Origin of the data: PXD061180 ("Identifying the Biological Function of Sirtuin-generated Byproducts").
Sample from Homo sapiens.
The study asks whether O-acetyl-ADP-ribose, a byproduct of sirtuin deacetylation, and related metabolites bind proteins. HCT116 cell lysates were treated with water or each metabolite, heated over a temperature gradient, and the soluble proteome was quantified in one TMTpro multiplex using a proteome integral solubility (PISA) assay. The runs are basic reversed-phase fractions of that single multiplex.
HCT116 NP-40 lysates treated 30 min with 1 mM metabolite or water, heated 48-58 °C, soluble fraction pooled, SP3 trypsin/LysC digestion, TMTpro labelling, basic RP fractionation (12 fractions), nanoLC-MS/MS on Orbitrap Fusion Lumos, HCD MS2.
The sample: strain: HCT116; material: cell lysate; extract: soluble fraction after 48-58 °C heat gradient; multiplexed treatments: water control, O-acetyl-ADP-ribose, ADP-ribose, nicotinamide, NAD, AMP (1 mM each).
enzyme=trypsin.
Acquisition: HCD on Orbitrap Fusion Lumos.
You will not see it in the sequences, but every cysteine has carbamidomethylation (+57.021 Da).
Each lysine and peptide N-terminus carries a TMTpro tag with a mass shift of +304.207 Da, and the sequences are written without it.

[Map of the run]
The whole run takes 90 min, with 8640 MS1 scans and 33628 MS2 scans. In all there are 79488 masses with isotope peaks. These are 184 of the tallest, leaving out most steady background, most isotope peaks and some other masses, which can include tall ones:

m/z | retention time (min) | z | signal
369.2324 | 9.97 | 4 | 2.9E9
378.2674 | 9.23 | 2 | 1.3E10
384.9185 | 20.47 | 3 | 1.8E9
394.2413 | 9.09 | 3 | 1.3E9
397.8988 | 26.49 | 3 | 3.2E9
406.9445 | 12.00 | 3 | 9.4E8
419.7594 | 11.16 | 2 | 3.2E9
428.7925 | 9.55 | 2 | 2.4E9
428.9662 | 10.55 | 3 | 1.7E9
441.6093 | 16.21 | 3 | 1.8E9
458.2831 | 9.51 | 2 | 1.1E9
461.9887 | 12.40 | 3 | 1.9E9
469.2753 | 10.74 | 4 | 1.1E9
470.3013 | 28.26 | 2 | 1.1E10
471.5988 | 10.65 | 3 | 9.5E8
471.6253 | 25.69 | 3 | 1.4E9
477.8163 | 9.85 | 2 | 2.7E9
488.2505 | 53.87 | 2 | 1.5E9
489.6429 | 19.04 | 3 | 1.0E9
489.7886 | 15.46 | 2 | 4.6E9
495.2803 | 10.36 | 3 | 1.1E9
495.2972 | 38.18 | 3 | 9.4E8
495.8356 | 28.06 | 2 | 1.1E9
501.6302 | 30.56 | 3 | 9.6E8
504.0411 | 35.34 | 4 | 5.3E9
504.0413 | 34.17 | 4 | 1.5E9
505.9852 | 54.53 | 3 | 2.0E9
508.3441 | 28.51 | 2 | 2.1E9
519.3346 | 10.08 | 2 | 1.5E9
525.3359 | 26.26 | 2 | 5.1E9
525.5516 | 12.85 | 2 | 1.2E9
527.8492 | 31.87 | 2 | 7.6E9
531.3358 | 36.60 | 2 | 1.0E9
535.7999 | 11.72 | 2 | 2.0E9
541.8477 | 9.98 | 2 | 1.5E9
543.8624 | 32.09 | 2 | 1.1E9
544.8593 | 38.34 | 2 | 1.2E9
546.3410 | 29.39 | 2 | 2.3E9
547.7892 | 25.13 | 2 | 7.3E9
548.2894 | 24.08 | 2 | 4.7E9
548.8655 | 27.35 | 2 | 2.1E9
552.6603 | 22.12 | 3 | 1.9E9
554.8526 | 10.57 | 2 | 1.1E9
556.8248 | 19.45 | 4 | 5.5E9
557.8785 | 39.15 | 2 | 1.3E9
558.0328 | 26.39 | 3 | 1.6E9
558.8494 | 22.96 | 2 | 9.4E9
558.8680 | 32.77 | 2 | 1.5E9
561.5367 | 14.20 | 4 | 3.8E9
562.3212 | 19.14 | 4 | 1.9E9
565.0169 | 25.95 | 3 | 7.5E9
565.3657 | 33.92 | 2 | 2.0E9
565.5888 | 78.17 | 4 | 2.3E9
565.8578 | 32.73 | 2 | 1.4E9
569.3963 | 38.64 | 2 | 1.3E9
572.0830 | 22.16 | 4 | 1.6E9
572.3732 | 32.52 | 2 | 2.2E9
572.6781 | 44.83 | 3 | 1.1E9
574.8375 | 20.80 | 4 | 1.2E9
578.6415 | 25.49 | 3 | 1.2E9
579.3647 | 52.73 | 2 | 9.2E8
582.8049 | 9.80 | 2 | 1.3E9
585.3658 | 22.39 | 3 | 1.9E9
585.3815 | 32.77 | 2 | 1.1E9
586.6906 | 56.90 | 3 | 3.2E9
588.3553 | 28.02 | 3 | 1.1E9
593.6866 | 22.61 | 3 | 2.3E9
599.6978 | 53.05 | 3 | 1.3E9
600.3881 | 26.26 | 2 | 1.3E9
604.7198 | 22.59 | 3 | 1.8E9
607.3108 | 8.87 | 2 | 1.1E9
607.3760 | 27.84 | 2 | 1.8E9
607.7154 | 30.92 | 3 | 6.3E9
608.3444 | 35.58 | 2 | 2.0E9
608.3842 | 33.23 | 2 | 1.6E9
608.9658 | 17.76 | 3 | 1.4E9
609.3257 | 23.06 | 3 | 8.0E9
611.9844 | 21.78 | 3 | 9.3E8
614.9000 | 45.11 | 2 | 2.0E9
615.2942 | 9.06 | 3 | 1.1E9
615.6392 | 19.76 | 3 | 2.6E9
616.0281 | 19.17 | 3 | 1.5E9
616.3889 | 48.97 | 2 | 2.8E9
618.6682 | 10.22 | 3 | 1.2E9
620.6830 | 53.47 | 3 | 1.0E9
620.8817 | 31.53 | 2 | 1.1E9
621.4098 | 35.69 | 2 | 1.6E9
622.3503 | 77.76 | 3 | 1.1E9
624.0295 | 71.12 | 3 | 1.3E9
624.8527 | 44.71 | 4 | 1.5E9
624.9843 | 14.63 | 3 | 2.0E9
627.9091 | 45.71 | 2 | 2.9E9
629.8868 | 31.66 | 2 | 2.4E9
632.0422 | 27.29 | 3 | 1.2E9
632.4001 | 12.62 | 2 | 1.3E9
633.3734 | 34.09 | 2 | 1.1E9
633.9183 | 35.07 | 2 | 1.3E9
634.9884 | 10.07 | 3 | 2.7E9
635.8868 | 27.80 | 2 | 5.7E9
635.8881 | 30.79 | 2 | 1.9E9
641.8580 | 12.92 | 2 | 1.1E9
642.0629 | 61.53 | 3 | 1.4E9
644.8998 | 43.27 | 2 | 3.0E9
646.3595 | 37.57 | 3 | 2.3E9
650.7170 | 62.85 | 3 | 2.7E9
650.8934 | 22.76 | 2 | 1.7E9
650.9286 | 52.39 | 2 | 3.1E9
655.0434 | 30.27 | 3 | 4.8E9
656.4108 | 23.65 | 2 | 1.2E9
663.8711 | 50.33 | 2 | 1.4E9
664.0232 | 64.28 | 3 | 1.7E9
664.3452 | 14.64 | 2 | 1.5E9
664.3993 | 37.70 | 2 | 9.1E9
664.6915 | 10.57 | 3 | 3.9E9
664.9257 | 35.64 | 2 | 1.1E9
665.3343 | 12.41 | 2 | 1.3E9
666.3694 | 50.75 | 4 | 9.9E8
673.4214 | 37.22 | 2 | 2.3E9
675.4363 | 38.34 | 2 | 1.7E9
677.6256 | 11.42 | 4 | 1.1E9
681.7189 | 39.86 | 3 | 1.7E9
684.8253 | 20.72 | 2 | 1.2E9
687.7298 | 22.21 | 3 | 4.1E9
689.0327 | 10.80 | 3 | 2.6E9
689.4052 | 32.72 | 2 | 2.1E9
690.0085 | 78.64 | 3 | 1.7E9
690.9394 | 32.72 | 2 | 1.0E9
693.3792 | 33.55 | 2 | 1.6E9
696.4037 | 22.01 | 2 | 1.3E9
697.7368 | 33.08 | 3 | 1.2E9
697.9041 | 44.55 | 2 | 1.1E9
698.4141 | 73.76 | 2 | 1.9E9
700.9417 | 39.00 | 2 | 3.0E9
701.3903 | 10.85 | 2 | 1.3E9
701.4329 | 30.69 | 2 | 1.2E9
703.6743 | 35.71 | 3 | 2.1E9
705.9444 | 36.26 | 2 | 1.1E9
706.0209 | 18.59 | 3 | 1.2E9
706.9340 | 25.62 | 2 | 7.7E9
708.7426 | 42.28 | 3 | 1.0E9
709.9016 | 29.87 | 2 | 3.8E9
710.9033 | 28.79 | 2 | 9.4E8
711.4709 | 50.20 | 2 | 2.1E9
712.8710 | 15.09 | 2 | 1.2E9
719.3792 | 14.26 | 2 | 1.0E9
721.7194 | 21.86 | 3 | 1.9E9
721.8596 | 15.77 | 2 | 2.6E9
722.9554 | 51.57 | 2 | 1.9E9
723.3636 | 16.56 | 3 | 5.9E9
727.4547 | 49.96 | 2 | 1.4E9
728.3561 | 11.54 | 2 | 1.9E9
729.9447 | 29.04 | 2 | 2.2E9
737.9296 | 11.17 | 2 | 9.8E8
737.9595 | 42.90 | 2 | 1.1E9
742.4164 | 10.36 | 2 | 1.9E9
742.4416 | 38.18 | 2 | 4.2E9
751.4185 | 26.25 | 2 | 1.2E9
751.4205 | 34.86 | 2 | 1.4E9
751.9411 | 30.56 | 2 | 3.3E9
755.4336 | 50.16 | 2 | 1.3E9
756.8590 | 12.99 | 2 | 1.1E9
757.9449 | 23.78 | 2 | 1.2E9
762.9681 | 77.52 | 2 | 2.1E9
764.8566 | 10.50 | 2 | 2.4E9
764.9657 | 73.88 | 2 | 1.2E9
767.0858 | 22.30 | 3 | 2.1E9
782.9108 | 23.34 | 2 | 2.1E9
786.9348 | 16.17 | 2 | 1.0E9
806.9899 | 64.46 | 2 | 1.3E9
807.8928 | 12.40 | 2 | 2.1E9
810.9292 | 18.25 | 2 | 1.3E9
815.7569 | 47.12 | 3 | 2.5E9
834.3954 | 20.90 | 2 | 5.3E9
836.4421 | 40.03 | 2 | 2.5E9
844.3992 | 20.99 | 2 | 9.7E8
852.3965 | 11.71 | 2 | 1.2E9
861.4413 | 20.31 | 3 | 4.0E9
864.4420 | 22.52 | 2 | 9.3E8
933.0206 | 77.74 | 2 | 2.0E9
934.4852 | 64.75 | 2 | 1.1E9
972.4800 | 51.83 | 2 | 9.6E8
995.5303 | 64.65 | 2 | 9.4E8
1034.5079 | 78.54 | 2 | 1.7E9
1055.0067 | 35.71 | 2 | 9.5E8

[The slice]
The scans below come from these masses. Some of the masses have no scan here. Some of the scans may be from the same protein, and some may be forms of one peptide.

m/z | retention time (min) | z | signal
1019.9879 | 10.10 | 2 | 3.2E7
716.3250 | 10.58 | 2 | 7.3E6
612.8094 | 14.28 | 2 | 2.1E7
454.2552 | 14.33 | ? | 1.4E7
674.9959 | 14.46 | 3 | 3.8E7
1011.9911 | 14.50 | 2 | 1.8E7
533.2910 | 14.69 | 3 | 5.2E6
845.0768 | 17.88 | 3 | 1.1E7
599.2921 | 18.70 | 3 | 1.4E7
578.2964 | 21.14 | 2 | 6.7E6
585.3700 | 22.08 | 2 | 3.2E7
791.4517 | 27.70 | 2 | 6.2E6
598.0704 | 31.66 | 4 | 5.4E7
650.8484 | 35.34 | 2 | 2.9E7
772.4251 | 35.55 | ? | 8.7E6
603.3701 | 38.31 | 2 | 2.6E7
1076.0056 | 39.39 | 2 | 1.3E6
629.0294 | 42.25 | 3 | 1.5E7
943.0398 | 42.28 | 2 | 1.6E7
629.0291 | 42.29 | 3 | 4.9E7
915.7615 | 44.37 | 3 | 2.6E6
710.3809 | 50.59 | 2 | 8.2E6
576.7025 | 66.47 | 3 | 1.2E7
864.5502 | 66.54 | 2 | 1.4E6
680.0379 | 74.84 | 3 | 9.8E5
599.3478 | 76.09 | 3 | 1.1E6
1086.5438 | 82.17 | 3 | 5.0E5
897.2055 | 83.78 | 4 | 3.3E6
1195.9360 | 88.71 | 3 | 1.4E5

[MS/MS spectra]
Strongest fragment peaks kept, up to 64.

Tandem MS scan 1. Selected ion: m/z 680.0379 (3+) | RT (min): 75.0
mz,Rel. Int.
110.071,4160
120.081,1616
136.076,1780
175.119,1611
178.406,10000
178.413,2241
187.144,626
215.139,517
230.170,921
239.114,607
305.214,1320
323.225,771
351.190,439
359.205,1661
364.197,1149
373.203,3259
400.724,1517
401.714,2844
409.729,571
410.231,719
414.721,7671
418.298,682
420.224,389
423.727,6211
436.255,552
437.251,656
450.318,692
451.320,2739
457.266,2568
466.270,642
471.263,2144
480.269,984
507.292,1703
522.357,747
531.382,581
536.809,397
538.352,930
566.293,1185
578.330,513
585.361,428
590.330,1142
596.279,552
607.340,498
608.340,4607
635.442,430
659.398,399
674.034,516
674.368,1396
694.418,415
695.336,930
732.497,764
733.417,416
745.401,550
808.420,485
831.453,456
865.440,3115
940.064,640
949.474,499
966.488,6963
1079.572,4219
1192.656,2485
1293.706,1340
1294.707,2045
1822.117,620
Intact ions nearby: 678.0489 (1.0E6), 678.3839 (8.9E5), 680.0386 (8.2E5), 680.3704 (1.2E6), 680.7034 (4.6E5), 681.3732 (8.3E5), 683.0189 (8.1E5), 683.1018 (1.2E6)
Ranked matches:
1. MATHTLITGLEEYVR (confident, 99%)
Source protein: Large proline-rich protein BAG6 (BAG6, P46379)
Labelled peaks: imm(H) at 110.07 | imm(Y) at 136.08 | y1 at 175.12 | int TL-CO at 187.14 | int TL at 215.14 | int TH at 239.11 | cleaved tag at 305.21 | b4-H2O²⁺ at 364.20 | b4²⁺ at 373.20 | b5-H2O²⁺ at 414.72 | y3-NH3 at 420.22 | b5²⁺ at 423.73 | b1 at 436.26 | y3 at 437.25 | b6-H2O²⁺ at 471.26 | b6²⁺ at 480.27 | b2 at 507.29 | b7²⁺ at 536.81 | y4 at 566.29 | b8-H2O²⁺ at 578.33 | b3-H2O at 590.33 | b3 at 608.34 | precursor-H2O³⁺ at 674.03 | y5 at 695.34 | b4 at 745.40 | y6 at 808.42 | y7 at 865.44 | y8 at 966.49 | y9 at 1079.57 | y10 at 1192.66 | y11 at 1293.71 | y11 13C at 1294.71

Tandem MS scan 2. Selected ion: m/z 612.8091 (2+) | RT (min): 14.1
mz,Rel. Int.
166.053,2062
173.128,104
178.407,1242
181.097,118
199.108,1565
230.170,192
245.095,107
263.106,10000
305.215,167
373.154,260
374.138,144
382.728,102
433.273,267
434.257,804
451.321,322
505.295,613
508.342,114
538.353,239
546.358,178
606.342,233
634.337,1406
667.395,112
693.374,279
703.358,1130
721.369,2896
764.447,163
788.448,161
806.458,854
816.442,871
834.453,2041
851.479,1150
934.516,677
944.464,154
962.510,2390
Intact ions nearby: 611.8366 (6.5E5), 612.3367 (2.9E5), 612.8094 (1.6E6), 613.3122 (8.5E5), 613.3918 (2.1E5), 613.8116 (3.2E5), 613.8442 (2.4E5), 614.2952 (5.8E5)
Ranked matches:
1. EAESLQPM[+15.9949] (confident, 99%)
Source protein: Plexin-B2 (PLXNB2, O15031)
Labelled peaks: y1 at 166.05 | y2-CH4SO at 199.11 | y2-H2O at 245.10 | y2 at 263.11 | cleaved tag at 305.22 | y3-H2O at 373.15 | y3-NH3 at 374.14 | b1 at 434.26 | b2 at 505.30 | a3 at 606.34 | b3 at 634.34 | a4 at 693.37 | b4-H2O at 703.36 | b4 at 721.37 | a5 at 806.46 | b5-H2O at 816.44 | b5 at 834.45 | a6 at 934.52 | b6 at 962.51

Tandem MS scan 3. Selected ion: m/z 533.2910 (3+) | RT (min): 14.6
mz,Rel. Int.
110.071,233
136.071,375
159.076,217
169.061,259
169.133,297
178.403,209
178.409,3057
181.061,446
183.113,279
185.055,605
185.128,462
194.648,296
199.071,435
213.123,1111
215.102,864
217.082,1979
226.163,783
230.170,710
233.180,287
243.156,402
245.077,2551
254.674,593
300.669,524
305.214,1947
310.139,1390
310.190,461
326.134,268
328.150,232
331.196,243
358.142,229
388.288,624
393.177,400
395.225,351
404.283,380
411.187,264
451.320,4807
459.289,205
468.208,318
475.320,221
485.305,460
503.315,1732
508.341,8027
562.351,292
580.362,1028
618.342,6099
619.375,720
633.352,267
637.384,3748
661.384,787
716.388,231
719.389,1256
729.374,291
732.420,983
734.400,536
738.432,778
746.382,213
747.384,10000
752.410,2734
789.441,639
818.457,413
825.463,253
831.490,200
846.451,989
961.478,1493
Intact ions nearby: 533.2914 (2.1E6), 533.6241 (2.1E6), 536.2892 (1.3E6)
Ranked matches:
1. PTDEVDEGK (confident, 99%)
Source protein: Plexin-B2 (PLXNB2, O15031)
Labelled peaks: int TD-H2O at 199.07 | int VD at 215.10 | int TD at 217.08 | y1²⁺ at 226.16 | int DE at 245.08 | y2²⁺ at 254.67 | cleaved tag at 305.21 | y3-H2O²⁺ at 310.19 | y1 at 451.32 | a2 at 475.32 | b2-H2O at 485.31 | b2 at 503.32 | y2 at 508.34 | b3 at 618.34 | y3-H2O at 619.38 | y3 at 637.38 | a4 at 719.39 | b4-H2O at 729.37 | y4-H2O at 734.40 | b4 at 747.38 | y4 at 752.41 | a5 at 818.46 | b5 at 846.45 | b6 at 961.48

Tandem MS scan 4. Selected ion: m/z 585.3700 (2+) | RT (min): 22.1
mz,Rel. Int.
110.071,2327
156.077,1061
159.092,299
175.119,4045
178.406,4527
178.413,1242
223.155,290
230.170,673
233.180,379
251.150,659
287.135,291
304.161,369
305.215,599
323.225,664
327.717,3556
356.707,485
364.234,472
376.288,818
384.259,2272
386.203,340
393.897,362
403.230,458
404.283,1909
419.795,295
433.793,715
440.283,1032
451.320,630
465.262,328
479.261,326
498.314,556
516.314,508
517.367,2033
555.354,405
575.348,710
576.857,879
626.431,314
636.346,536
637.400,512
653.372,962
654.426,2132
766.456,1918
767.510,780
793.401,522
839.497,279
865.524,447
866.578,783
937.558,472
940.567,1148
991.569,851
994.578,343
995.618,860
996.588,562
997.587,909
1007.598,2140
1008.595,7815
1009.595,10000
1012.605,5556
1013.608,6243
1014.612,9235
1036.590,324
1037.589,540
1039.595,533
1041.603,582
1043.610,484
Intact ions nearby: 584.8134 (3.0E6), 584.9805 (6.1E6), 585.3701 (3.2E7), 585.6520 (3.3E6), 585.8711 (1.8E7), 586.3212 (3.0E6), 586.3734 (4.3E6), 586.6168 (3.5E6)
Ranked matches:
1. VIHLVER (confident, 99%)
Source protein: Large proline-rich protein BAG6 (BAG6, P46379)
Labelled peaks: imm(H) at 110.07 | y1 at 175.12 | y2-NH3 at 287.14 | y2 at 304.16 | cleaved tag at 305.22 | int IHL at 364.23 | a1 at 376.29 | b4²⁺ at 384.26 | y3-NH3 at 386.20 | y3 at 403.23 | b1 at 404.28 | b5²⁺ at 433.79 | int HLVE at 479.26 | b6²⁺ at 498.31 | y4 at 516.31 | b2 at 517.37 | precursor-NH3²⁺ at 576.86 | a3 at 626.43 | y5-NH3 at 636.35 | y5 at 653.37 | b3 at 654.43 | y6 at 766.46 | b4 at 767.51 | b5 at 866.58 | b6 at 995.62

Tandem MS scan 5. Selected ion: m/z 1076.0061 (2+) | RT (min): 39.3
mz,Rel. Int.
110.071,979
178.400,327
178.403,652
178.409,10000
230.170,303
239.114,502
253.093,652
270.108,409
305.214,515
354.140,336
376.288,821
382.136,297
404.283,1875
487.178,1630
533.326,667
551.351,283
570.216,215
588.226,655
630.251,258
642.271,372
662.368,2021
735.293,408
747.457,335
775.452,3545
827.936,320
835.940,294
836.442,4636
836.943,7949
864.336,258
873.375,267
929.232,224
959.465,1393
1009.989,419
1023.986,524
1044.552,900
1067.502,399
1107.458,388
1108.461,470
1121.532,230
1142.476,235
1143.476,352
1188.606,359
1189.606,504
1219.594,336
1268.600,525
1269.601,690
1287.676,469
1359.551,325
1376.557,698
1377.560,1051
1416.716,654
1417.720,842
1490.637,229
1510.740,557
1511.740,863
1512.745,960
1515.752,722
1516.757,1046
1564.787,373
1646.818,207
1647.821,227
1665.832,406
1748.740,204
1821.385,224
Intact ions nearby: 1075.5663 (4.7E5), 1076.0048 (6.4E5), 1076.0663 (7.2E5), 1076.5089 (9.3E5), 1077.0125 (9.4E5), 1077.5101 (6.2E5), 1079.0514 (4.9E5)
Ranked matches:
1. VEELPGDSGVEFTHDES (confident, 99%)
Source protein: F-box only protein 2 (FBXO2, Q9UK22)
Labelled peaks: imm(H) at 110.07 | int PGD at 270.11 | cleaved tag at 305.21 | int THD at 354.14 | a1 at 376.29 | int HDE at 382.14 | b1 at 404.28 | y4 at 487.18 | b2 at 533.33 | y5-H2O at 570.22 | y5 at 588.23 | b3 at 662.37 | y6 at 735.29 | a4 at 747.46 | b4 at 775.45 | y7 at 864.34 | b7 at 1044.55 | precursor-NH3²⁺ at 1067.50 | y10 at 1107.46 | y10 13C at 1108.46 | b9 at 1188.61 | b9 13C at 1189.61 | b10 at 1287.68 | y13 at 1376.56 | y13 13C at 1377.56 | b11 at 1416.72 | b11 13C at 1417.72 | b13-H2O at 1646.82 | b13-H2O 13C at 1647.82

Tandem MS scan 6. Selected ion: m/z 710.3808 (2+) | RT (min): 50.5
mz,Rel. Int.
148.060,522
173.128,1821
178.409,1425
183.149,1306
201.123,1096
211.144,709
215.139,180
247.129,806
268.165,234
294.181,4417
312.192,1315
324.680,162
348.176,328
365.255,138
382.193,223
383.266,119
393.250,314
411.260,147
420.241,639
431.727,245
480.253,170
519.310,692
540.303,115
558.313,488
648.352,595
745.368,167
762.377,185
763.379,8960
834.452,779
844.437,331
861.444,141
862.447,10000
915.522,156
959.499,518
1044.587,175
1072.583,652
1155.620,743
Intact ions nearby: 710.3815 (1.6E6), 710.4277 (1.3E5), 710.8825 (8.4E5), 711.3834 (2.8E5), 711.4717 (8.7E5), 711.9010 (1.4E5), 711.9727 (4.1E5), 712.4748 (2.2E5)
Ranked matches:
1. DVEDVPITVE (confident, 99%)
Source protein: Bystin (BYSL, Q13895)
Labelled peaks: y1 at 148.06 | int TV-CO at 173.13 | int PI-CO at 183.15 | int TV at 201.12 | int PI at 211.14 | int IT at 215.14 | y2 at 247.13 | int PIT-H2O at 294.18 | int PIT at 312.19 | y3 at 348.18 | int VPIT at 411.26 | b1 at 420.24 | b2 at 519.31 | y5-H2O at 540.30 | y5 at 558.31 | b3 at 648.35 | b4-H2O at 745.37 | b4 at 763.38 | a5 at 834.45 | b5-H2O at 844.44 | b5 at 862.45 | b6 at 959.50 | a7 at 1044.59 | b7 at 1072.58 | b8-H2O at 1155.62

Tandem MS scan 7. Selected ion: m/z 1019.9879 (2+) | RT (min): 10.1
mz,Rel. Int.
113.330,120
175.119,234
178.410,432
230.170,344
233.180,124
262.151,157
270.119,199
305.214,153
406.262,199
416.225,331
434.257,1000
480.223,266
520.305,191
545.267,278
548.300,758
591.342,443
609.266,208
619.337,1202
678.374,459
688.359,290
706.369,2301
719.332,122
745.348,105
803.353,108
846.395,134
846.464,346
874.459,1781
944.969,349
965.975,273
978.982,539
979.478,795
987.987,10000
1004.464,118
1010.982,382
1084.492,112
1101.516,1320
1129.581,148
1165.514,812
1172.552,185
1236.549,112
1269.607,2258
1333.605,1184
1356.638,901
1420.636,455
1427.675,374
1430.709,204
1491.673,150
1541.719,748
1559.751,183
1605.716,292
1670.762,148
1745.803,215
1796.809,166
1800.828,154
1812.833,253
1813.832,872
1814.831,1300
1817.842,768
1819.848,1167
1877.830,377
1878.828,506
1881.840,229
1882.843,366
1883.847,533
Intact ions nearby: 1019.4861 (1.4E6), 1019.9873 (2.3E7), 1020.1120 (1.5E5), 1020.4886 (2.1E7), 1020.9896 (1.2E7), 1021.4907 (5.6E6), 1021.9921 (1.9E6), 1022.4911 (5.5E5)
Ranked matches:
1. ENASPAPGTTAEEAM[+15.9949]SR (confident, 99%)
Source protein: Large proline-rich protein BAG6 (BAG6, P46379)
Labelled peaks: y1 at 175.12 | y2 at 262.15 | cleaved tag at 305.21 | a1 at 406.26 | y4-CH4SO at 416.23 | b1 at 434.26 | y4 at 480.22 | a2 at 520.31 | y5-CH4SO at 545.27 | b2 at 548.30 | a3 at 591.34 | y5 at 609.27 | b3 at 619.34 | a4 at 678.37 | b4-H2O at 688.36 | b4 at 706.37 | y7-CH4SO at 745.35 | y8-CH4SO at 846.40 | a6 at 846.46 | b6 at 874.46 | precursor-CH4SO²⁺ at 987.99 | y10-CH4SO at 1004.46 | precursor-H2O²⁺ at 1010.98 | y11-CH4SO at 1101.52 | b9 at 1129.58 | y11 at 1165.51 | y12-CH4SO at 1172.55 | y12 at 1236.55 | y13-CH4SO at 1269.61 | y13 at 1333.61 | y14-CH4SO at 1356.64 | y14 at 1420.64 | y15-CH4SO at 1427.68 | b12 at 1430.71 | y15 at 1491.67 | y16-CH4SO at 1541.72 | b13 at 1559.75 | y16 at 1605.72

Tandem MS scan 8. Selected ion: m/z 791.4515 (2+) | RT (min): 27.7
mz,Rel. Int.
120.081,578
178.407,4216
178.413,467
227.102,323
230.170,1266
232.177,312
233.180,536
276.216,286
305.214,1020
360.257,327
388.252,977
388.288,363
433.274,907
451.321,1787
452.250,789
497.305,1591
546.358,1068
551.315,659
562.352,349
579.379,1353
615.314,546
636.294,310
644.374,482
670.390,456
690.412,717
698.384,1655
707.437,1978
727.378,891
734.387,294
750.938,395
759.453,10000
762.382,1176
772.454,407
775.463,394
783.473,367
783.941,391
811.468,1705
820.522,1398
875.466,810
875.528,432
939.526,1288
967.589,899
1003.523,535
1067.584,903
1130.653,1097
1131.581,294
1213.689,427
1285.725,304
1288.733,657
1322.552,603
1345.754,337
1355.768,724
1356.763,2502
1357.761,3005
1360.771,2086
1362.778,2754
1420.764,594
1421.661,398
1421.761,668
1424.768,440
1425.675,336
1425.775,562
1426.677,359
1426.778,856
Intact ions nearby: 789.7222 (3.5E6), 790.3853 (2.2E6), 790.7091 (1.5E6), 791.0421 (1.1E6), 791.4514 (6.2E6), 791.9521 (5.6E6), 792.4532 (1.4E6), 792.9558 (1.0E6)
Ranked matches:
1. M[+15.9949]YFIQQK (confident, 99%)
Source protein: Epidermal growth factor receptor substrate 15-like 1 (EPS15L1, Q9UBC2)
Labelled peaks: imm(F) at 120.08 | cleaved tag at 305.21 | y1 at 451.32 | b1 at 452.25 | b2-CH4SO at 551.32 | y2-NH3 at 562.35 | y2 at 579.38 | b2 at 615.31 | y3-NH3 at 690.41 | b3-CH4SO at 698.38 | y3 at 707.44 | a3 at 734.39 | precursor-CH4SO²⁺ at 759.45 | b3 at 762.38 | b4-CH4SO at 811.47 | y4 at 820.52 | b4 at 875.47 | b5-CH4SO at 939.53 | y5 at 967.59 | b5 at 1003.52 | b6-CH4SO at 1067.58 | y6 at 1130.65 | b6 at 1131.58

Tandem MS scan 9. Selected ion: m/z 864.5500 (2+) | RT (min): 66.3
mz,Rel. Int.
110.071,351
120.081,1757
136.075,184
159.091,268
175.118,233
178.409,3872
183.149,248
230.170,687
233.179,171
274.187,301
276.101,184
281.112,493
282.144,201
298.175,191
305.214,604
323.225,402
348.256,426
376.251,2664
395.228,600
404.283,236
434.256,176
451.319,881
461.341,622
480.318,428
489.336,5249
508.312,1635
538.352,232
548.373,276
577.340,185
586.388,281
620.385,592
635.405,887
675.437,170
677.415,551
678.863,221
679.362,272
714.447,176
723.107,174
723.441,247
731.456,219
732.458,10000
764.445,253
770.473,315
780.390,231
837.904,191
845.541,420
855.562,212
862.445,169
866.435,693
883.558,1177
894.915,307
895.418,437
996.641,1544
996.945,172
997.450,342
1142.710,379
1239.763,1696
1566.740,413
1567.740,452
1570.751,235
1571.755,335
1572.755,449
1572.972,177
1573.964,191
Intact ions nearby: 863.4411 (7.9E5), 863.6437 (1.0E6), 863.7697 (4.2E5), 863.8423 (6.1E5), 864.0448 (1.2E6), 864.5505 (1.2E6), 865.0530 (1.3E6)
Ranked matches:
1. ALPPSLIPPSK (confident, 99%)
Source protein: Epidermal growth factor receptor substrate 15-like 1 (EPS15L1, Q9UBC2)
Labelled peaks: int PPS at 282.14 | int PSL at 298.18 | cleaved tag at 305.21 | a1 at 348.26 | b1 at 376.25 | int LPPS at 395.23 | y1 at 451.32 | a2 at 461.34 | b2 at 489.34 | int PPSLI at 508.31 | y2 at 538.35 | b3 at 586.39 | y9²⁺ at 620.39 | y3 at 635.41 | y4-H2O at 714.45 | y4 at 732.46 | b5 at 770.47 | y5 at 845.54 | a6 at 855.56 | b6 at 883.56 | b7 at 996.64 | y8 at 1142.71 | y9 at 1239.76

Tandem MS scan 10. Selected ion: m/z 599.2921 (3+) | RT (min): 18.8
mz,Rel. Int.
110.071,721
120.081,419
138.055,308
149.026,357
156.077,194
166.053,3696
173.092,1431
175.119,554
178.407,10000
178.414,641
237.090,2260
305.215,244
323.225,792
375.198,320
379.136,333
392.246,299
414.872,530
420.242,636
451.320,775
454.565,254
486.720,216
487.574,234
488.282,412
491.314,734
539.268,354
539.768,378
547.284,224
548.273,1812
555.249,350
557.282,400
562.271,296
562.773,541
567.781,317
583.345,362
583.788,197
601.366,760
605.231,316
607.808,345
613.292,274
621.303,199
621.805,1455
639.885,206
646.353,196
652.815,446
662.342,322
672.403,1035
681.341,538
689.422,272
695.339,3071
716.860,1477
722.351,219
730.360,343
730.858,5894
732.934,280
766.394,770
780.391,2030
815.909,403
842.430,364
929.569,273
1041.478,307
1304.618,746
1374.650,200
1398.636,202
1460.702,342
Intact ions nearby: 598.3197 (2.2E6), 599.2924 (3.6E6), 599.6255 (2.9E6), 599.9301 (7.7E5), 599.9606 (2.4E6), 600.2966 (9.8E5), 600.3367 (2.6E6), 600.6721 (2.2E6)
Ranked matches:
1. DGHLDRDEFAVAM[+15.9949] (confident, 99%)
Source protein: Epidermal growth factor receptor substrate 15-like 1 (EPS15L1, Q9UBC2)
Labelled peaks: imm(H) at 110.07 | imm(F) at 120.08 | y1 at 166.05 | y2-CH4SO at 173.09 | y2 at 237.09 | cleaved tag at 305.22 | a1 at 392.25 | b1 at 420.24 | b7-H2O²⁺ at 548.27 | b7²⁺ at 557.28 | b8-NH3²⁺ at 613.29 | b8²⁺ at 621.81 | b9²⁺ at 695.34 | b10-NH3²⁺ at 722.35 | b10²⁺ at 730.86 | b11²⁺ at 780.39 | b12²⁺ at 815.91 | b5 at 842.43 | b10 at 1460.70

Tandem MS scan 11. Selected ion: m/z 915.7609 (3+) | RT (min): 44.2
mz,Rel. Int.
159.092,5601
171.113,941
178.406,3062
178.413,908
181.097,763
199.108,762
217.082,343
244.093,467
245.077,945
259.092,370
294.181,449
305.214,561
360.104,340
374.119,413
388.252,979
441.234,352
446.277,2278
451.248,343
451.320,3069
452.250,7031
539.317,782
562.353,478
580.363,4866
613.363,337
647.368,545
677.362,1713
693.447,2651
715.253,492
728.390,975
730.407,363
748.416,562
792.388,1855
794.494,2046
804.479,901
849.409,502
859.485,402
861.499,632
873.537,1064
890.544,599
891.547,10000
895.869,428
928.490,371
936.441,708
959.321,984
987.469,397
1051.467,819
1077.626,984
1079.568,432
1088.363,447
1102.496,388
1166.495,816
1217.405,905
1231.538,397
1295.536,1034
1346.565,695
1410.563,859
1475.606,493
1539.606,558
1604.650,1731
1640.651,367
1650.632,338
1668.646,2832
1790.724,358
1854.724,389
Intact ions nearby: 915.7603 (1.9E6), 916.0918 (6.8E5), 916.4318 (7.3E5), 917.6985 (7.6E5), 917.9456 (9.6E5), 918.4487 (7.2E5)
Ranked matches:
1. M[+15.9949]PQDGSDDEDEEWPTLEK (confident, 99%)
Source protein: Bystin (BYSL, Q13895)
Labelled peaks: imm(W) at 159.09 | int PT-CO at 171.11 | int PT-H2O at 181.10 | int PT at 199.11 | int DE-CO at 217.08 | int QD at 244.09 | int DE at 245.08 | int EE at 259.09 | cleaved tag at 305.21 | int DDE at 360.10 | int EDE at 374.12 | int PTLE at 441.23 | y5²⁺ at 446.28 | y1 at 451.32 | b1 at 452.25 | y6²⁺ at 539.32 | y2-H2O at 562.35 | y2 at 580.36 | b3-CH4SO at 613.36 | b3 at 677.36 | y3 at 693.45 | b4-CH4SO at 728.39 | b4 at 792.39 | y4 at 794.49 | b5 at 849.41 | y5-H2O at 873.54 | y5 at 891.55 | b6 at 936.44 | b7-CH4SO at 987.47 | b7 at 1051.47 | y6 at 1077.63 | b8-CH4SO at 1102.50 | b8 at 1166.50 | b9-CH4SO at 1231.54 | b9 at 1295.54 | b10-CH4SO at 1346.57 | b10 at 1410.56 | b11-CH4SO at 1475.61 | b11 at 1539.61 | b12-CH4SO at 1604.65 | a12 at 1640.65 | b12-H2O at 1650.63 | b12 at 1668.65 | b13-CH4SO at 1790.72 | b13 at 1854.72

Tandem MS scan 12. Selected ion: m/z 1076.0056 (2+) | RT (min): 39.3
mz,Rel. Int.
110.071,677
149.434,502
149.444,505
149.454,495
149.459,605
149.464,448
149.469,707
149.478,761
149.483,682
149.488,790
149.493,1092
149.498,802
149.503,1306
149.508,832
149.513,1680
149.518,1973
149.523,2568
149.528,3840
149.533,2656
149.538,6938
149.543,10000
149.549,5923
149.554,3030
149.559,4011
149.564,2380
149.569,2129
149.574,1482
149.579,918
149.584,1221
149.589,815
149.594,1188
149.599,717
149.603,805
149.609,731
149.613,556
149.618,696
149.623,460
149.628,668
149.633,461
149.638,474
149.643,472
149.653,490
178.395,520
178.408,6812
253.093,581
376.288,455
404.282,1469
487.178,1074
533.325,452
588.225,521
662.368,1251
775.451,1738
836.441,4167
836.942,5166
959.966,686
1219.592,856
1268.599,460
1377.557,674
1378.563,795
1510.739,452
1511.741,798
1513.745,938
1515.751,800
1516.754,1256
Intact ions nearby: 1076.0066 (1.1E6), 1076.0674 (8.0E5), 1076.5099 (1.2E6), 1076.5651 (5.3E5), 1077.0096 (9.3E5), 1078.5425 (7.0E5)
The same precursor as scan 5 and at about the same time. Recurring here: that scan's b1, b2, b3, b4, y4 and y5.
Ranked matches:
1. VEELPGDSGVEFTHDES (leaning, 65%)
Source protein: F-box only protein 2 (FBXO2, Q9UK22), if the peptide is right
Labelled peaks: imm(H) at 110.07 | a1 at 376.29 | b1 at 404.28 | y4 at 487.18 | b2 at 533.33 | y5 at 588.23 | b3 at 662.37 | b4 at 775.45

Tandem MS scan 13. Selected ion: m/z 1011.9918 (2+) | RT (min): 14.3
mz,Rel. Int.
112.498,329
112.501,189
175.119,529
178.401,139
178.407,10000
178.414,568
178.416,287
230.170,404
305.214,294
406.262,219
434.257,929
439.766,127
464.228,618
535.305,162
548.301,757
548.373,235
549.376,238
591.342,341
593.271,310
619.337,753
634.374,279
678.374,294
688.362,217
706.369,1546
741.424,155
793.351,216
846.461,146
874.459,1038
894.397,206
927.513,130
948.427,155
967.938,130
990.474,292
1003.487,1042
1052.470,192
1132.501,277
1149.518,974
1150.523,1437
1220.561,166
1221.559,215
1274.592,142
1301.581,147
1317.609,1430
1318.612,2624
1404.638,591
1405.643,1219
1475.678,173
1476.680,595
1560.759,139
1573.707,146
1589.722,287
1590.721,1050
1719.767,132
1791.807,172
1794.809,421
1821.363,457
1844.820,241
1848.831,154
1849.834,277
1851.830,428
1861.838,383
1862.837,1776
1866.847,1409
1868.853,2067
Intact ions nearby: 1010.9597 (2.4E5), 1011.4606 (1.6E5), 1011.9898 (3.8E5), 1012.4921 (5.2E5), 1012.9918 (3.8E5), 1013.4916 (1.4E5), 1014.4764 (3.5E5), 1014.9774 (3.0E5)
Compared with scan 7, this peptide measures about 15.99 Da lighter. Shared peaks include scan 7's b1, b2, b3, b4, b6 and y1. Moved by the same mass: that scan's y4 to 464.23, y5 to 593.27, y11 to 1149.52, y12 to 1220.56, y13 to 1317.61.
Ranked matches:
1. ENASPAPGTTAEEAMSR (confident, 99%)
Source protein: Large proline-rich protein BAG6 (BAG6, P46379)
Labelled peaks: y1 at 175.12 | cleaved tag at 305.21 | a1 at 406.26 | b1 at 434.26 | y4 at 464.23 | b2 at 548.30 | a3 at 591.34 | y5 at 593.27 | b3 at 619.34 | a4 at 678.37 | b4-H2O at 688.36 | b4 at 706.37 | y7 at 793.35 | a6 at 846.46 | b6 at 874.46 | y8 at 894.40 | y10 at 1052.47 | y11-NH3 at 1132.50 | y11 at 1149.52 | y12 at 1220.56 | y12 13C at 1221.56 | y13 at 1317.61 | y14 at 1404.64 | y15 at 1475.68 | y16 at 1589.72

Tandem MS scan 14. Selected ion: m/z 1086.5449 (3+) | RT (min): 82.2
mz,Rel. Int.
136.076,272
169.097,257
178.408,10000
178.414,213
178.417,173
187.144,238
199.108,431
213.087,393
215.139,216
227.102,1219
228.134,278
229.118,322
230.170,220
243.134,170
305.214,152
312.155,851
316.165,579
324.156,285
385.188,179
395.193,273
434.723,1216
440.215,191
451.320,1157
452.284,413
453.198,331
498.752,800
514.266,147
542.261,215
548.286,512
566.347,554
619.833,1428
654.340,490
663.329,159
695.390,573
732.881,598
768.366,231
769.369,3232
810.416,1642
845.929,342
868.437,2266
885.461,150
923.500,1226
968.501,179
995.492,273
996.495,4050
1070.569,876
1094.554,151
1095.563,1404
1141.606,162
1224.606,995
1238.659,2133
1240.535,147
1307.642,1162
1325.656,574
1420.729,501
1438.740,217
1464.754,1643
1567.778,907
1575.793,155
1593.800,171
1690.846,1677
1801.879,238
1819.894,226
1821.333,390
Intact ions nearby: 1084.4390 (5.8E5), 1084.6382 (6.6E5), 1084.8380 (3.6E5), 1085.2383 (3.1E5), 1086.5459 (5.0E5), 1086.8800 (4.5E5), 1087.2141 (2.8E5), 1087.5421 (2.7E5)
Ranked matches:
1. FSDDVQVETIEPEPEPAFIDEDK (confident, 99%)
Source protein: Signal transducing adapter molecule 1 (STAM, Q92783)
Labelled peaks: int PA at 169.10 | int TI-CO at 187.14 | int EP-CO at 199.11 | int TI at 215.14 | int EP at 227.10 | int VQ at 228.13 | int VE at 229.12 | int IE at 243.13 | cleaved tag at 305.21 | int PAF at 316.17 | int PEP at 324.16 | int PEPA at 395.19 | y1 at 451.32 | b1 at 452.28 | int EPEP at 453.20 | int PEPAF at 542.26 | y2 at 566.35 | y8²⁺ at 619.83 | b3 at 654.34 | y3 at 695.39 | y10²⁺ at 732.88 | b4 at 769.37 | y4 at 810.42 | y12²⁺ at 845.93 | b5 at 868.44 | y5 at 923.50 | a6 at 968.50 | b6 at 996.50 | y6 at 1070.57 | b7 at 1095.56 | y7 at 1141.61 | b8 at 1224.61 | y8 at 1238.66 | b9-H2O at 1307.64 | b9 at 1325.66 | b10-H2O at 1420.73 | b10 at 1438.74 | y10 at 1464.75 | b11 at 1567.78 | y11-H2O at 1575.79 | y11 at 1593.80 | y12 at 1690.85 | y13-H2O at 1801.88 | y13 at 1819.89

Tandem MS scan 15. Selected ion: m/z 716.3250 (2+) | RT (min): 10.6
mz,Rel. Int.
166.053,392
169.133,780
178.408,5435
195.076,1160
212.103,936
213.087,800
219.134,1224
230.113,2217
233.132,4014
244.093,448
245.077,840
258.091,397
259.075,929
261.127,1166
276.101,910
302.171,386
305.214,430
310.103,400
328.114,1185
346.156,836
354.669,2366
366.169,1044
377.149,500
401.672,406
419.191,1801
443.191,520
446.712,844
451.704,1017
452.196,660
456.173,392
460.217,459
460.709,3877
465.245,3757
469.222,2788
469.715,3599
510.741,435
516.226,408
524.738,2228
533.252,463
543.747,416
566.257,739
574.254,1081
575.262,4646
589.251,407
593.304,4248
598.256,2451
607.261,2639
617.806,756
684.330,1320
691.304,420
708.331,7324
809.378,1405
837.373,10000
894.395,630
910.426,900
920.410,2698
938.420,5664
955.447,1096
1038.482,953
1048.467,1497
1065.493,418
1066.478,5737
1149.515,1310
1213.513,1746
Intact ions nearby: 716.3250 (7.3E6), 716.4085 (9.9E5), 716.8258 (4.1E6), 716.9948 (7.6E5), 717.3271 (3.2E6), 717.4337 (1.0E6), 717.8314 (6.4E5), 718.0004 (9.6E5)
Ranked matches:
1. CQDETQM[+15.9949]IS (confident, 99%)
Source protein: Epidermal growth factor receptor substrate 15-like 1 (EPS15L1, Q9UBC2)
Labelled peaks: int TQ-H2O at 212.10 | y2 at 219.13 | int TQ at 230.11 | int M[+15.9949]I-CO at 233.13 | int QD at 244.09 | int DE at 245.08 | int M[+15.9949]I at 261.13 | int QM[+15.9949] at 276.10 | y3-CH4SO at 302.17 | cleaved tag at 305.21 | y3 at 366.17 | int TQM[+15.9949] at 377.15 | b1 at 465.25 | b2 at 593.30 | precursor-CH4SO²⁺ at 684.33 | b3-NH3 at 691.30 | b3 at 708.33 | a4 at 809.38 | b4 at 837.37 | a5 at 910.43 | b5-H2O at 920.41 | b5 at 938.42 | a6 at 1038.48 | b6-H2O at 1048.47 | b6 at 1066.48 | b7-CH4SO at 1149.52 | b7 at 1213.51

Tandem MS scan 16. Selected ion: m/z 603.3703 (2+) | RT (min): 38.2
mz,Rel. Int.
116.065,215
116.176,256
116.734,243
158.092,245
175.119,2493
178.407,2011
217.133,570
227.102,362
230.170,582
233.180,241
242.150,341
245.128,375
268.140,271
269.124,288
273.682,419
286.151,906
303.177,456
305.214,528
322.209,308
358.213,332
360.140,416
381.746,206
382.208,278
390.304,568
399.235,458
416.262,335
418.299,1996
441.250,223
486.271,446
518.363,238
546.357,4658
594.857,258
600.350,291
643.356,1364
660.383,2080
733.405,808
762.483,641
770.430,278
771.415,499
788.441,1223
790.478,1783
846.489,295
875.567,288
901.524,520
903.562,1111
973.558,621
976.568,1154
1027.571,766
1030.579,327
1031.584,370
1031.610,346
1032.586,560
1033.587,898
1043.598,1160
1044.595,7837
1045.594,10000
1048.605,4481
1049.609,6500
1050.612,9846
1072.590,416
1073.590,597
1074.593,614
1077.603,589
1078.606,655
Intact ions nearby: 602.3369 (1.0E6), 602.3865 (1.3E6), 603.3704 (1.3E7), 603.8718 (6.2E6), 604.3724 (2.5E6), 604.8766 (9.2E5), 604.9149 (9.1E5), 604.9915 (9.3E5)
Ranked matches:
1. LQPFLQR (confident, 98%)
Source protein: Large proline-rich protein BAG6 (BAG6, P46379)
Labelled peaks: y1-NH3 at 158.09 | y1 at 175.12 | y2-NH3 at 286.15 | y2 at 303.18 | cleaved tag at 305.21 | int PFL at 358.21 | a1 at 390.30 | y3-NH3 at 399.24 | y3 at 416.26 | b1 at 418.30 | int QPFL at 486.27 | a2 at 518.36 | b2 at 546.36 | precursor-NH3²⁺ at 594.86 | y5-NH3 at 643.36 | y5 at 660.38 | a4 at 762.48 | y6-NH3 at 771.42 | y6 at 788.44 | b4 at 790.48 | a5 at 875.57 | b5 at 903.56

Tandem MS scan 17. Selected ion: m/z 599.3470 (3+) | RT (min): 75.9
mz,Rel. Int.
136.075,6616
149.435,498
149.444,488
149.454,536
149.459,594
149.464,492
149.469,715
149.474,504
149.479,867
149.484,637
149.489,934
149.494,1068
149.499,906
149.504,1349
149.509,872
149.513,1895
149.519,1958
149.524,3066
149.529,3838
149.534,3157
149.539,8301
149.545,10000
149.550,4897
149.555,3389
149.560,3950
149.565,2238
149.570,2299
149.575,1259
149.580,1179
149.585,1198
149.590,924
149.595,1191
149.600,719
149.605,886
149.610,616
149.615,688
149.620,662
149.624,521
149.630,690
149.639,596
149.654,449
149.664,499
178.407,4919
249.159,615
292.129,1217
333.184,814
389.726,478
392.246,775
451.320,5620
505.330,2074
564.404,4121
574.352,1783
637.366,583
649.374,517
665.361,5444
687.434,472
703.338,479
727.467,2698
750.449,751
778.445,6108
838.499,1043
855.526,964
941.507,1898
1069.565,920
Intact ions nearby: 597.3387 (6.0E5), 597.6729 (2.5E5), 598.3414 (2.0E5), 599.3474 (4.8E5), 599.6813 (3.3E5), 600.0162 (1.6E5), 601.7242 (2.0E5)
Ranked matches:
1. SICLYQYLK (confident, 99%)
Source protein: Plexin-B2 (PLXNB2, O15031)
Labelled peaks: imm(Y) at 136.08 | b1 at 392.25 | y1 at 451.32 | b2 at 505.33 | y2 at 564.40 | a3 at 637.37 | b3 at 665.36 | y3 at 727.47 | a4 at 750.45 | b4 at 778.45 | y4-NH3 at 838.50 | y4 at 855.53 | b5 at 941.51 | b6 at 1069.57

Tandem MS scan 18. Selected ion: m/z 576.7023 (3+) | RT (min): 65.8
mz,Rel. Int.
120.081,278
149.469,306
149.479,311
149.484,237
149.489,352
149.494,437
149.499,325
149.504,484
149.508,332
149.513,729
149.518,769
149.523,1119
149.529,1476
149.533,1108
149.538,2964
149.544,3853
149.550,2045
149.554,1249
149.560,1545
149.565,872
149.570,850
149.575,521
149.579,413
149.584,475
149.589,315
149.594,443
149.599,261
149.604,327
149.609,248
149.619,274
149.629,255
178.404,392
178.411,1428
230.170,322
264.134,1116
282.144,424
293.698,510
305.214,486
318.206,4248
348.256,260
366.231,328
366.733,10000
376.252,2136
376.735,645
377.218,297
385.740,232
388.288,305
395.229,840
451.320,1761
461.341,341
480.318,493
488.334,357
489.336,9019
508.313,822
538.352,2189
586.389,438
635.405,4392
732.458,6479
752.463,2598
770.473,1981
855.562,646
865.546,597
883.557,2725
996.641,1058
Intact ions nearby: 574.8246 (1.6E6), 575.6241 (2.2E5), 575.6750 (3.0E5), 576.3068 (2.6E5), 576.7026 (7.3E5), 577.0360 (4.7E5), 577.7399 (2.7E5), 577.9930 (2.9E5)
Same neutral mass as scan 9, in a different charge state. Shared peaks include that scan's b3, b5, b6, b7, y1, y2, y3 and y4.
Ranked matches:
1. ALPPSLIPPSK (confident, 99%)
Source protein: Epidermal growth factor receptor substrate 15-like 1 (EPS15L1, Q9UBC2)
Labelled peaks: int PPS-H2O at 264.13 | int PPS at 282.14 | cleaved tag at 305.21 | y3²⁺ at 318.21 | a1 at 348.26 | y4²⁺ at 366.73 | b1 at 376.25 | int LPPS at 395.23 | y1 at 451.32 | a2 at 461.34 | b2 at 489.34 | int PPSLI at 508.31 | y2 at 538.35 | b3 at 586.39 | y3 at 635.41 | y4 at 732.46 | b5-H2O at 752.46 | b5 at 770.47 | a6 at 855.56 | b6-H2O at 865.55 | b6 at 883.56 | b7 at 996.64

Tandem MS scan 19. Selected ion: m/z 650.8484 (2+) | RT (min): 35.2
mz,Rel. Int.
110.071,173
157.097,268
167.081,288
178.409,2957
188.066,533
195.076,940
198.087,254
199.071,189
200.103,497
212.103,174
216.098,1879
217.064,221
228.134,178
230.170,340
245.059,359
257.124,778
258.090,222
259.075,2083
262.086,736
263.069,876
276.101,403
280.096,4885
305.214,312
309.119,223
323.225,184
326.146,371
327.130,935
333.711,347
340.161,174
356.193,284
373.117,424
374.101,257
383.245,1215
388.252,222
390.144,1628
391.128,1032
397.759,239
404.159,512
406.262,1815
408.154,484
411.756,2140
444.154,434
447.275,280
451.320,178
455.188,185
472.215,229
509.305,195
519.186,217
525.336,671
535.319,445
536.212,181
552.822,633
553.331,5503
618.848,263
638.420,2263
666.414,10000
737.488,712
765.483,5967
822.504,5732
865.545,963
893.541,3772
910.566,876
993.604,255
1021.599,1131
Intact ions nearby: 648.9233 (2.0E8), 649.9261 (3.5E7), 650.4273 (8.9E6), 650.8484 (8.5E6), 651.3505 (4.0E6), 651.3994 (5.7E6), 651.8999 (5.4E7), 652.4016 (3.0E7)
Ranked matches:
1. TFIVGAQM[+15.9949]N (confident, 99%)
Source protein: Large proline-rich protein BAG6 (BAG6, P46379)
Labelled peaks: int VG at 157.10 | int AQ at 200.10 | y2-CH4SO at 216.10 | int VGA at 228.13 | int GAQ at 257.12 | y2-H2O at 262.09 | y2-NH3 at 263.07 | int QM[+15.9949] at 276.10 | y2 at 280.10 | cleaved tag at 305.21 | int VGAQ at 356.19 | y3-H2O at 390.14 | y3-NH3 at 391.13 | int GAQM[+15.9949] at 404.16 | b1 at 406.26 | y3 at 408.15 | y5-CH4SO at 472.22 | y5-NH3 at 519.19 | a2 at 525.34 | b2-H2O at 535.32 | y5 at 536.21 | b2 at 553.33 | precursor-CH4SO²⁺ at 618.85 | a3 at 638.42 | b3 at 666.41 | a4 at 737.49 | b4 at 765.48 | b5 at 822.50 | a6 at 865.55 | b6 at 893.54 | a7 at 993.60 | b7 at 1021.60

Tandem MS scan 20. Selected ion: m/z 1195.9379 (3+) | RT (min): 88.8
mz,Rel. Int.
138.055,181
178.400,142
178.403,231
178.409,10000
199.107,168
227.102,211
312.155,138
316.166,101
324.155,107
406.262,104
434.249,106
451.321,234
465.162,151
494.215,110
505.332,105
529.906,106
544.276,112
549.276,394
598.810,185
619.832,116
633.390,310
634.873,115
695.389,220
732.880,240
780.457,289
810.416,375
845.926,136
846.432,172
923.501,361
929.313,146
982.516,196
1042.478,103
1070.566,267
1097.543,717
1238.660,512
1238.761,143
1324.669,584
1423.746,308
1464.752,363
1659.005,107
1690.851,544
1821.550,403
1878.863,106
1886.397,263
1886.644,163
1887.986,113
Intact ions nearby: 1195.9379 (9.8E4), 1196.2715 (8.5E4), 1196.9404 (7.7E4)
Compared with scan 14, the neutral mass is about 328.18 Da heavier. The peaks in common include that scan's y5, y6, y8, y8²⁺, y10, y10²⁺, y12 and y12²⁺. Shifted by that mass: that scan's b1 to 780.46 (b4 here), b3 to 982.52 (b6 here), b4 to 1097.54 (b7 here), b6 to 1324.67 (b9 here), b7 to 1423.75 (b10 here).
Ranked matches:
1. TVQFSDDVQVETIEPEPEPAFIDEDK (confident, 99%)
Source protein: Signal transducing adapter molecule 1 (STAM, Q92783)
Labelled peaks: int PAF at 316.17 | int PEP at 324.16 | b1 at 406.26 | y1 at 451.32 | int FSDD at 465.16 | b2 at 505.33 | int PAFID at 544.28 | y8²⁺ at 619.83 | b3 at 633.39 | y3 at 695.39 | y10²⁺ at 732.88 | b4 at 780.46 | y4 at 810.42 | y12²⁺ at 845.93 | y12²⁺ 13C at 846.43 | y5 at 923.50 | b6 at 982.52 | y6 at 1070.57 | b7 at 1097.54 | y8 at 1238.66 | b9 at 1324.67 | b10 at 1423.75 | y10 at 1464.75 | y12 at 1690.85

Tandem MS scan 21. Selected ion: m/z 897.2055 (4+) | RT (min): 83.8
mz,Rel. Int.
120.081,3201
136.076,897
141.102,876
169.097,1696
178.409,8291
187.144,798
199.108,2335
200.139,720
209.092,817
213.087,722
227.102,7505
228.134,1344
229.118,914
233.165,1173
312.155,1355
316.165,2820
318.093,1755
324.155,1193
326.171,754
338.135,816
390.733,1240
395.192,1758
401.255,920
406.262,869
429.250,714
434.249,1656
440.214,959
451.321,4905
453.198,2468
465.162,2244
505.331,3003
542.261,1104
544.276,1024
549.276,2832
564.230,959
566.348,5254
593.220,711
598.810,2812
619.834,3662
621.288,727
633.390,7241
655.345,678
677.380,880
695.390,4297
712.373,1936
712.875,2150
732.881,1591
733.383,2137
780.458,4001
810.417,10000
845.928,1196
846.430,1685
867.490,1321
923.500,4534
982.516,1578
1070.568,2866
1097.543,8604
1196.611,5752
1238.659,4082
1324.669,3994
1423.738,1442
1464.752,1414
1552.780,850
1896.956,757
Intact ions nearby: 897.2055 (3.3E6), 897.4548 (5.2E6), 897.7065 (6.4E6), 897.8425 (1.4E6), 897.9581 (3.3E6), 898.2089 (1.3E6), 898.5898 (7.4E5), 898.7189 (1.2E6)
The same neutral mass as scan 20, in a different charge state, but 5 min earlier. Shared peaks include scan 20's y4, y5, y6, y8, y8²⁺, y10, y10²⁺ and y12²⁺.
Ranked matches:
1. TVQFSDDVQVETIEPEPEPAFIDEDK (confident, 99%)
Source protein: Signal transducing adapter molecule 1 (STAM, Q92783)
Labelled peaks: imm(F) at 120.08 | int PA-CO at 141.10 | int PA at 169.10 | int EP-CO at 199.11 | int VQ-CO at 200.14 | int EP-H2O at 209.09 | int EP at 227.10 | int VQ at 228.13 | int VE at 229.12 | int PAF at 316.17 | int SDD at 318.09 | int PEP at 324.16 | int PEPA at 395.19 | b1 at 406.26 | int PAFI at 429.25 | y1 at 451.32 | int EPEP at 453.20 | int FSDD at 465.16 | b2 at 505.33 | int PEPAF at 542.26 | int PAFID at 544.28 | y2 at 566.35 | y8²⁺ at 619.83 | int PEPEPA at 621.29 | b3 at 633.39 | int PEPAFI at 655.35 | y3-H2O at 677.38 | y3 at 695.39 | y10²⁺ at 732.88 | y10²⁺ 13C at 733.38 | b4 at 780.46 | y4 at 810.42 | y12²⁺ at 845.93 | y12²⁺ 13C at 846.43 | b5 at 867.49 | y5 at 923.50 | b6 at 982.52 | y6 at 1070.57 | b7 at 1097.54 | b8 at 1196.61 | y8 at 1238.66 | b9 at 1324.67 | b10 at 1423.74 | y10 at 1464.75 | b11 at 1552.78

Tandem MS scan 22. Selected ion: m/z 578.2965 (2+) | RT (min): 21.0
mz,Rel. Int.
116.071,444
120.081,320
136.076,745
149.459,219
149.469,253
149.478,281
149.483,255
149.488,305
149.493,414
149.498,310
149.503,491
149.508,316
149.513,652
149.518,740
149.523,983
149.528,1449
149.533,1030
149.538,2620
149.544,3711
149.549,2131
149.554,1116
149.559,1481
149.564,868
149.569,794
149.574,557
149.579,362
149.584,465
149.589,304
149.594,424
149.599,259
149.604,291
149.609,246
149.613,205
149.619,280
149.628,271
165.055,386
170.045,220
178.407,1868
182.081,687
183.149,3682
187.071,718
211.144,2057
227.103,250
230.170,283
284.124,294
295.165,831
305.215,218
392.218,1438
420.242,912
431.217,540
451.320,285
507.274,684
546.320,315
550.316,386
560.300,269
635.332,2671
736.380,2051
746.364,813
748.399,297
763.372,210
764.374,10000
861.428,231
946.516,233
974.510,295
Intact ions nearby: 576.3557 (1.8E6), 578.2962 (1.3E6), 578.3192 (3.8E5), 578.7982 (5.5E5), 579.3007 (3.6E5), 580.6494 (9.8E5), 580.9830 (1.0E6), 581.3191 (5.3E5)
Ranked matches:
1. DSAGEPLY (confident, 99%)
Source protein: Plexin-B2 (PLXNB2, O15031)
Labelled peaks: imm(Y) at 136.08 | y1 at 182.08 | int GEP at 284.12 | y2 at 295.17 | cleaved tag at 305.22 | y3 at 392.22 | b1 at 420.24 | b2 at 507.27 | a3 at 550.32 | b3-H2O at 560.30 | b4 at 635.33 | a5 at 736.38 | b5-H2O at 746.36 | b5 at 764.37 | b6 at 861.43 | a7 at 946.52 | b7 at 974.51

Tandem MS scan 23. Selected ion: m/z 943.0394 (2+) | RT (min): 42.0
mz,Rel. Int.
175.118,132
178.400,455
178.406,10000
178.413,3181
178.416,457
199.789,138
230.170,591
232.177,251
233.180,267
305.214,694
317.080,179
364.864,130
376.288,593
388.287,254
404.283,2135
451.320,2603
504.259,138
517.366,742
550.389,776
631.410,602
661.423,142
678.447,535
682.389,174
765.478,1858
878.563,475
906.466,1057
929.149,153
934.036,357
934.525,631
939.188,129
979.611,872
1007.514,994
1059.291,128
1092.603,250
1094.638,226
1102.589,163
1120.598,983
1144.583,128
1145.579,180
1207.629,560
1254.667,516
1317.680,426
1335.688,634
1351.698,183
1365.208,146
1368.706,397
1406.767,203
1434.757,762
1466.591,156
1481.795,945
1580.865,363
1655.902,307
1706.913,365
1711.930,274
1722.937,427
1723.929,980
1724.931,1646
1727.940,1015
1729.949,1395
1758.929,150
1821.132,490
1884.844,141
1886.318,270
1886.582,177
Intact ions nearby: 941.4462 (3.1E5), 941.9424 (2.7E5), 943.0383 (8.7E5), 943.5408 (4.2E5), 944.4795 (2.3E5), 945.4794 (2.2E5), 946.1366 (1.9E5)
Ranked matches:
1. VLNCDTISQVK (confident, 99%)
Source protein: Plexin-B2 (PLXNB2, O15031)
Labelled peaks: cleaved tag at 305.21 | a1 at 376.29 | b1 at 404.28 | y1 at 451.32 | b2 at 517.37 | y2 at 550.39 | b3 at 631.41 | y3-NH3 at 661.42 | y3 at 678.45 | y4 at 765.48 | y5 at 878.56 | b5 at 906.47 | precursor-H2O²⁺ at 934.04 | precursor-NH3²⁺ at 934.53 | y6 at 979.61 | b6 at 1007.51 | a7 at 1092.60 | y7 at 1094.64 | b7-H2O at 1102.59 | b7 at 1120.60 | b8 at 1207.63 | y8 at 1254.67 | b9-H2O at 1317.68 | b9 at 1335.69 | y9 at 1368.71 | a10 at 1406.77 | b10 at 1434.76 | y10 at 1481.80

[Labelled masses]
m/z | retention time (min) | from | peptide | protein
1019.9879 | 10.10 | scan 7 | ENASPAPGTTAEEAM[+15.9949]SR | BAG6
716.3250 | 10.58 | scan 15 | CQDETQM[+15.9949]IS | EPS15L1
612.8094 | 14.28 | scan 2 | EAESLQPM[+15.9949] | PLXNB2
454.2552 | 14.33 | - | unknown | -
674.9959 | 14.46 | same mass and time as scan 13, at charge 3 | ENASPAPGTTAEEAMSR | BAG6
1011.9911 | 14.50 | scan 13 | ENASPAPGTTAEEAMSR | BAG6
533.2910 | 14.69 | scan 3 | PTDEVDEGK | PLXNB2
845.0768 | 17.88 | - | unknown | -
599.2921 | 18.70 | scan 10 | DGHLDRDEFAVAM[+15.9949] | EPS15L1
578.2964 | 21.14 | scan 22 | DSAGEPLY | PLXNB2
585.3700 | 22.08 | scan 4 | VIHLVER | BAG6
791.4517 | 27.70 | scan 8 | M[+15.9949]YFIQQK | EPS15L1
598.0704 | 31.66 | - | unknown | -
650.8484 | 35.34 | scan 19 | TFIVGAQM[+15.9949]N | BAG6
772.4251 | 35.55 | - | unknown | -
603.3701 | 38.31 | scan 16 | LQPFLQR | BAG6
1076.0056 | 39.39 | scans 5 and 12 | VEELPGDSGVEFTHDES | FBXO2
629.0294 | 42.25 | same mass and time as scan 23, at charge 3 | VLNCDTISQVK | PLXNB2
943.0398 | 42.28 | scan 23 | VLNCDTISQVK | PLXNB2
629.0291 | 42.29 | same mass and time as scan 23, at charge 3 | VLNCDTISQVK | PLXNB2
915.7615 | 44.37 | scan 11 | M[+15.9949]PQDGSDDEDEEWPTLEK | BYSL
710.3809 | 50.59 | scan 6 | DVEDVPITVE | BYSL
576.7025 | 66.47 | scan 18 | ALPPSLIPPSK | EPS15L1
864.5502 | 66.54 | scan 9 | ALPPSLIPPSK | EPS15L1
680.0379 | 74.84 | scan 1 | MATHTLITGLEEYVR | BAG6
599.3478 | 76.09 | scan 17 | SICLYQYLK | PLXNB2
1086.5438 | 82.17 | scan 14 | FSDDVQVETIEPEPEPAFIDEDK | STAM
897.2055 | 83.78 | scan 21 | TVQFSDDVQVETIEPEPEPAFIDEDK | STAM
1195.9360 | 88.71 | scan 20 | TVQFSDDVQVETIEPEPEPAFIDEDK | STAM

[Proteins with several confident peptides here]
- Scans 1, 4, 7, 13, 16 and 19: 5 peptides of Large proline-rich protein BAG6 (BAG6, P46379). These scans cover residues 30-38, 81-87, 290-296, 806-820 and 970-986 of its 1132 residues.
- Scans 2, 3, 17, 22 and 23: 5 peptides of Plexin-B2 (PLXNB2, O15031). These scans cover residues 1031-1038, 1406-1422, 1481-1491 and 1594-1602 of its 1838 residues.
- Scans 6 and 11: 2 peptides of Bystin (BYSL, Q13895). These scans cover residues 93-110 and 428-437 of its 437 residues.
- Scans 8, 9, 10, 15 and 18: 4 peptides of Epidermal growth factor receptor substrate 15-like 1 (EPS15L1, Q9UBC2). These scans cover residues 176-188, 203-213, 337-343 and 470-478 of its 864 residues.
- Scans 14, 20 and 21: 2 peptides of Signal transducing adapter molecule 1 (STAM, Q92783). These scans cover residues 281-306 of its 540 residues.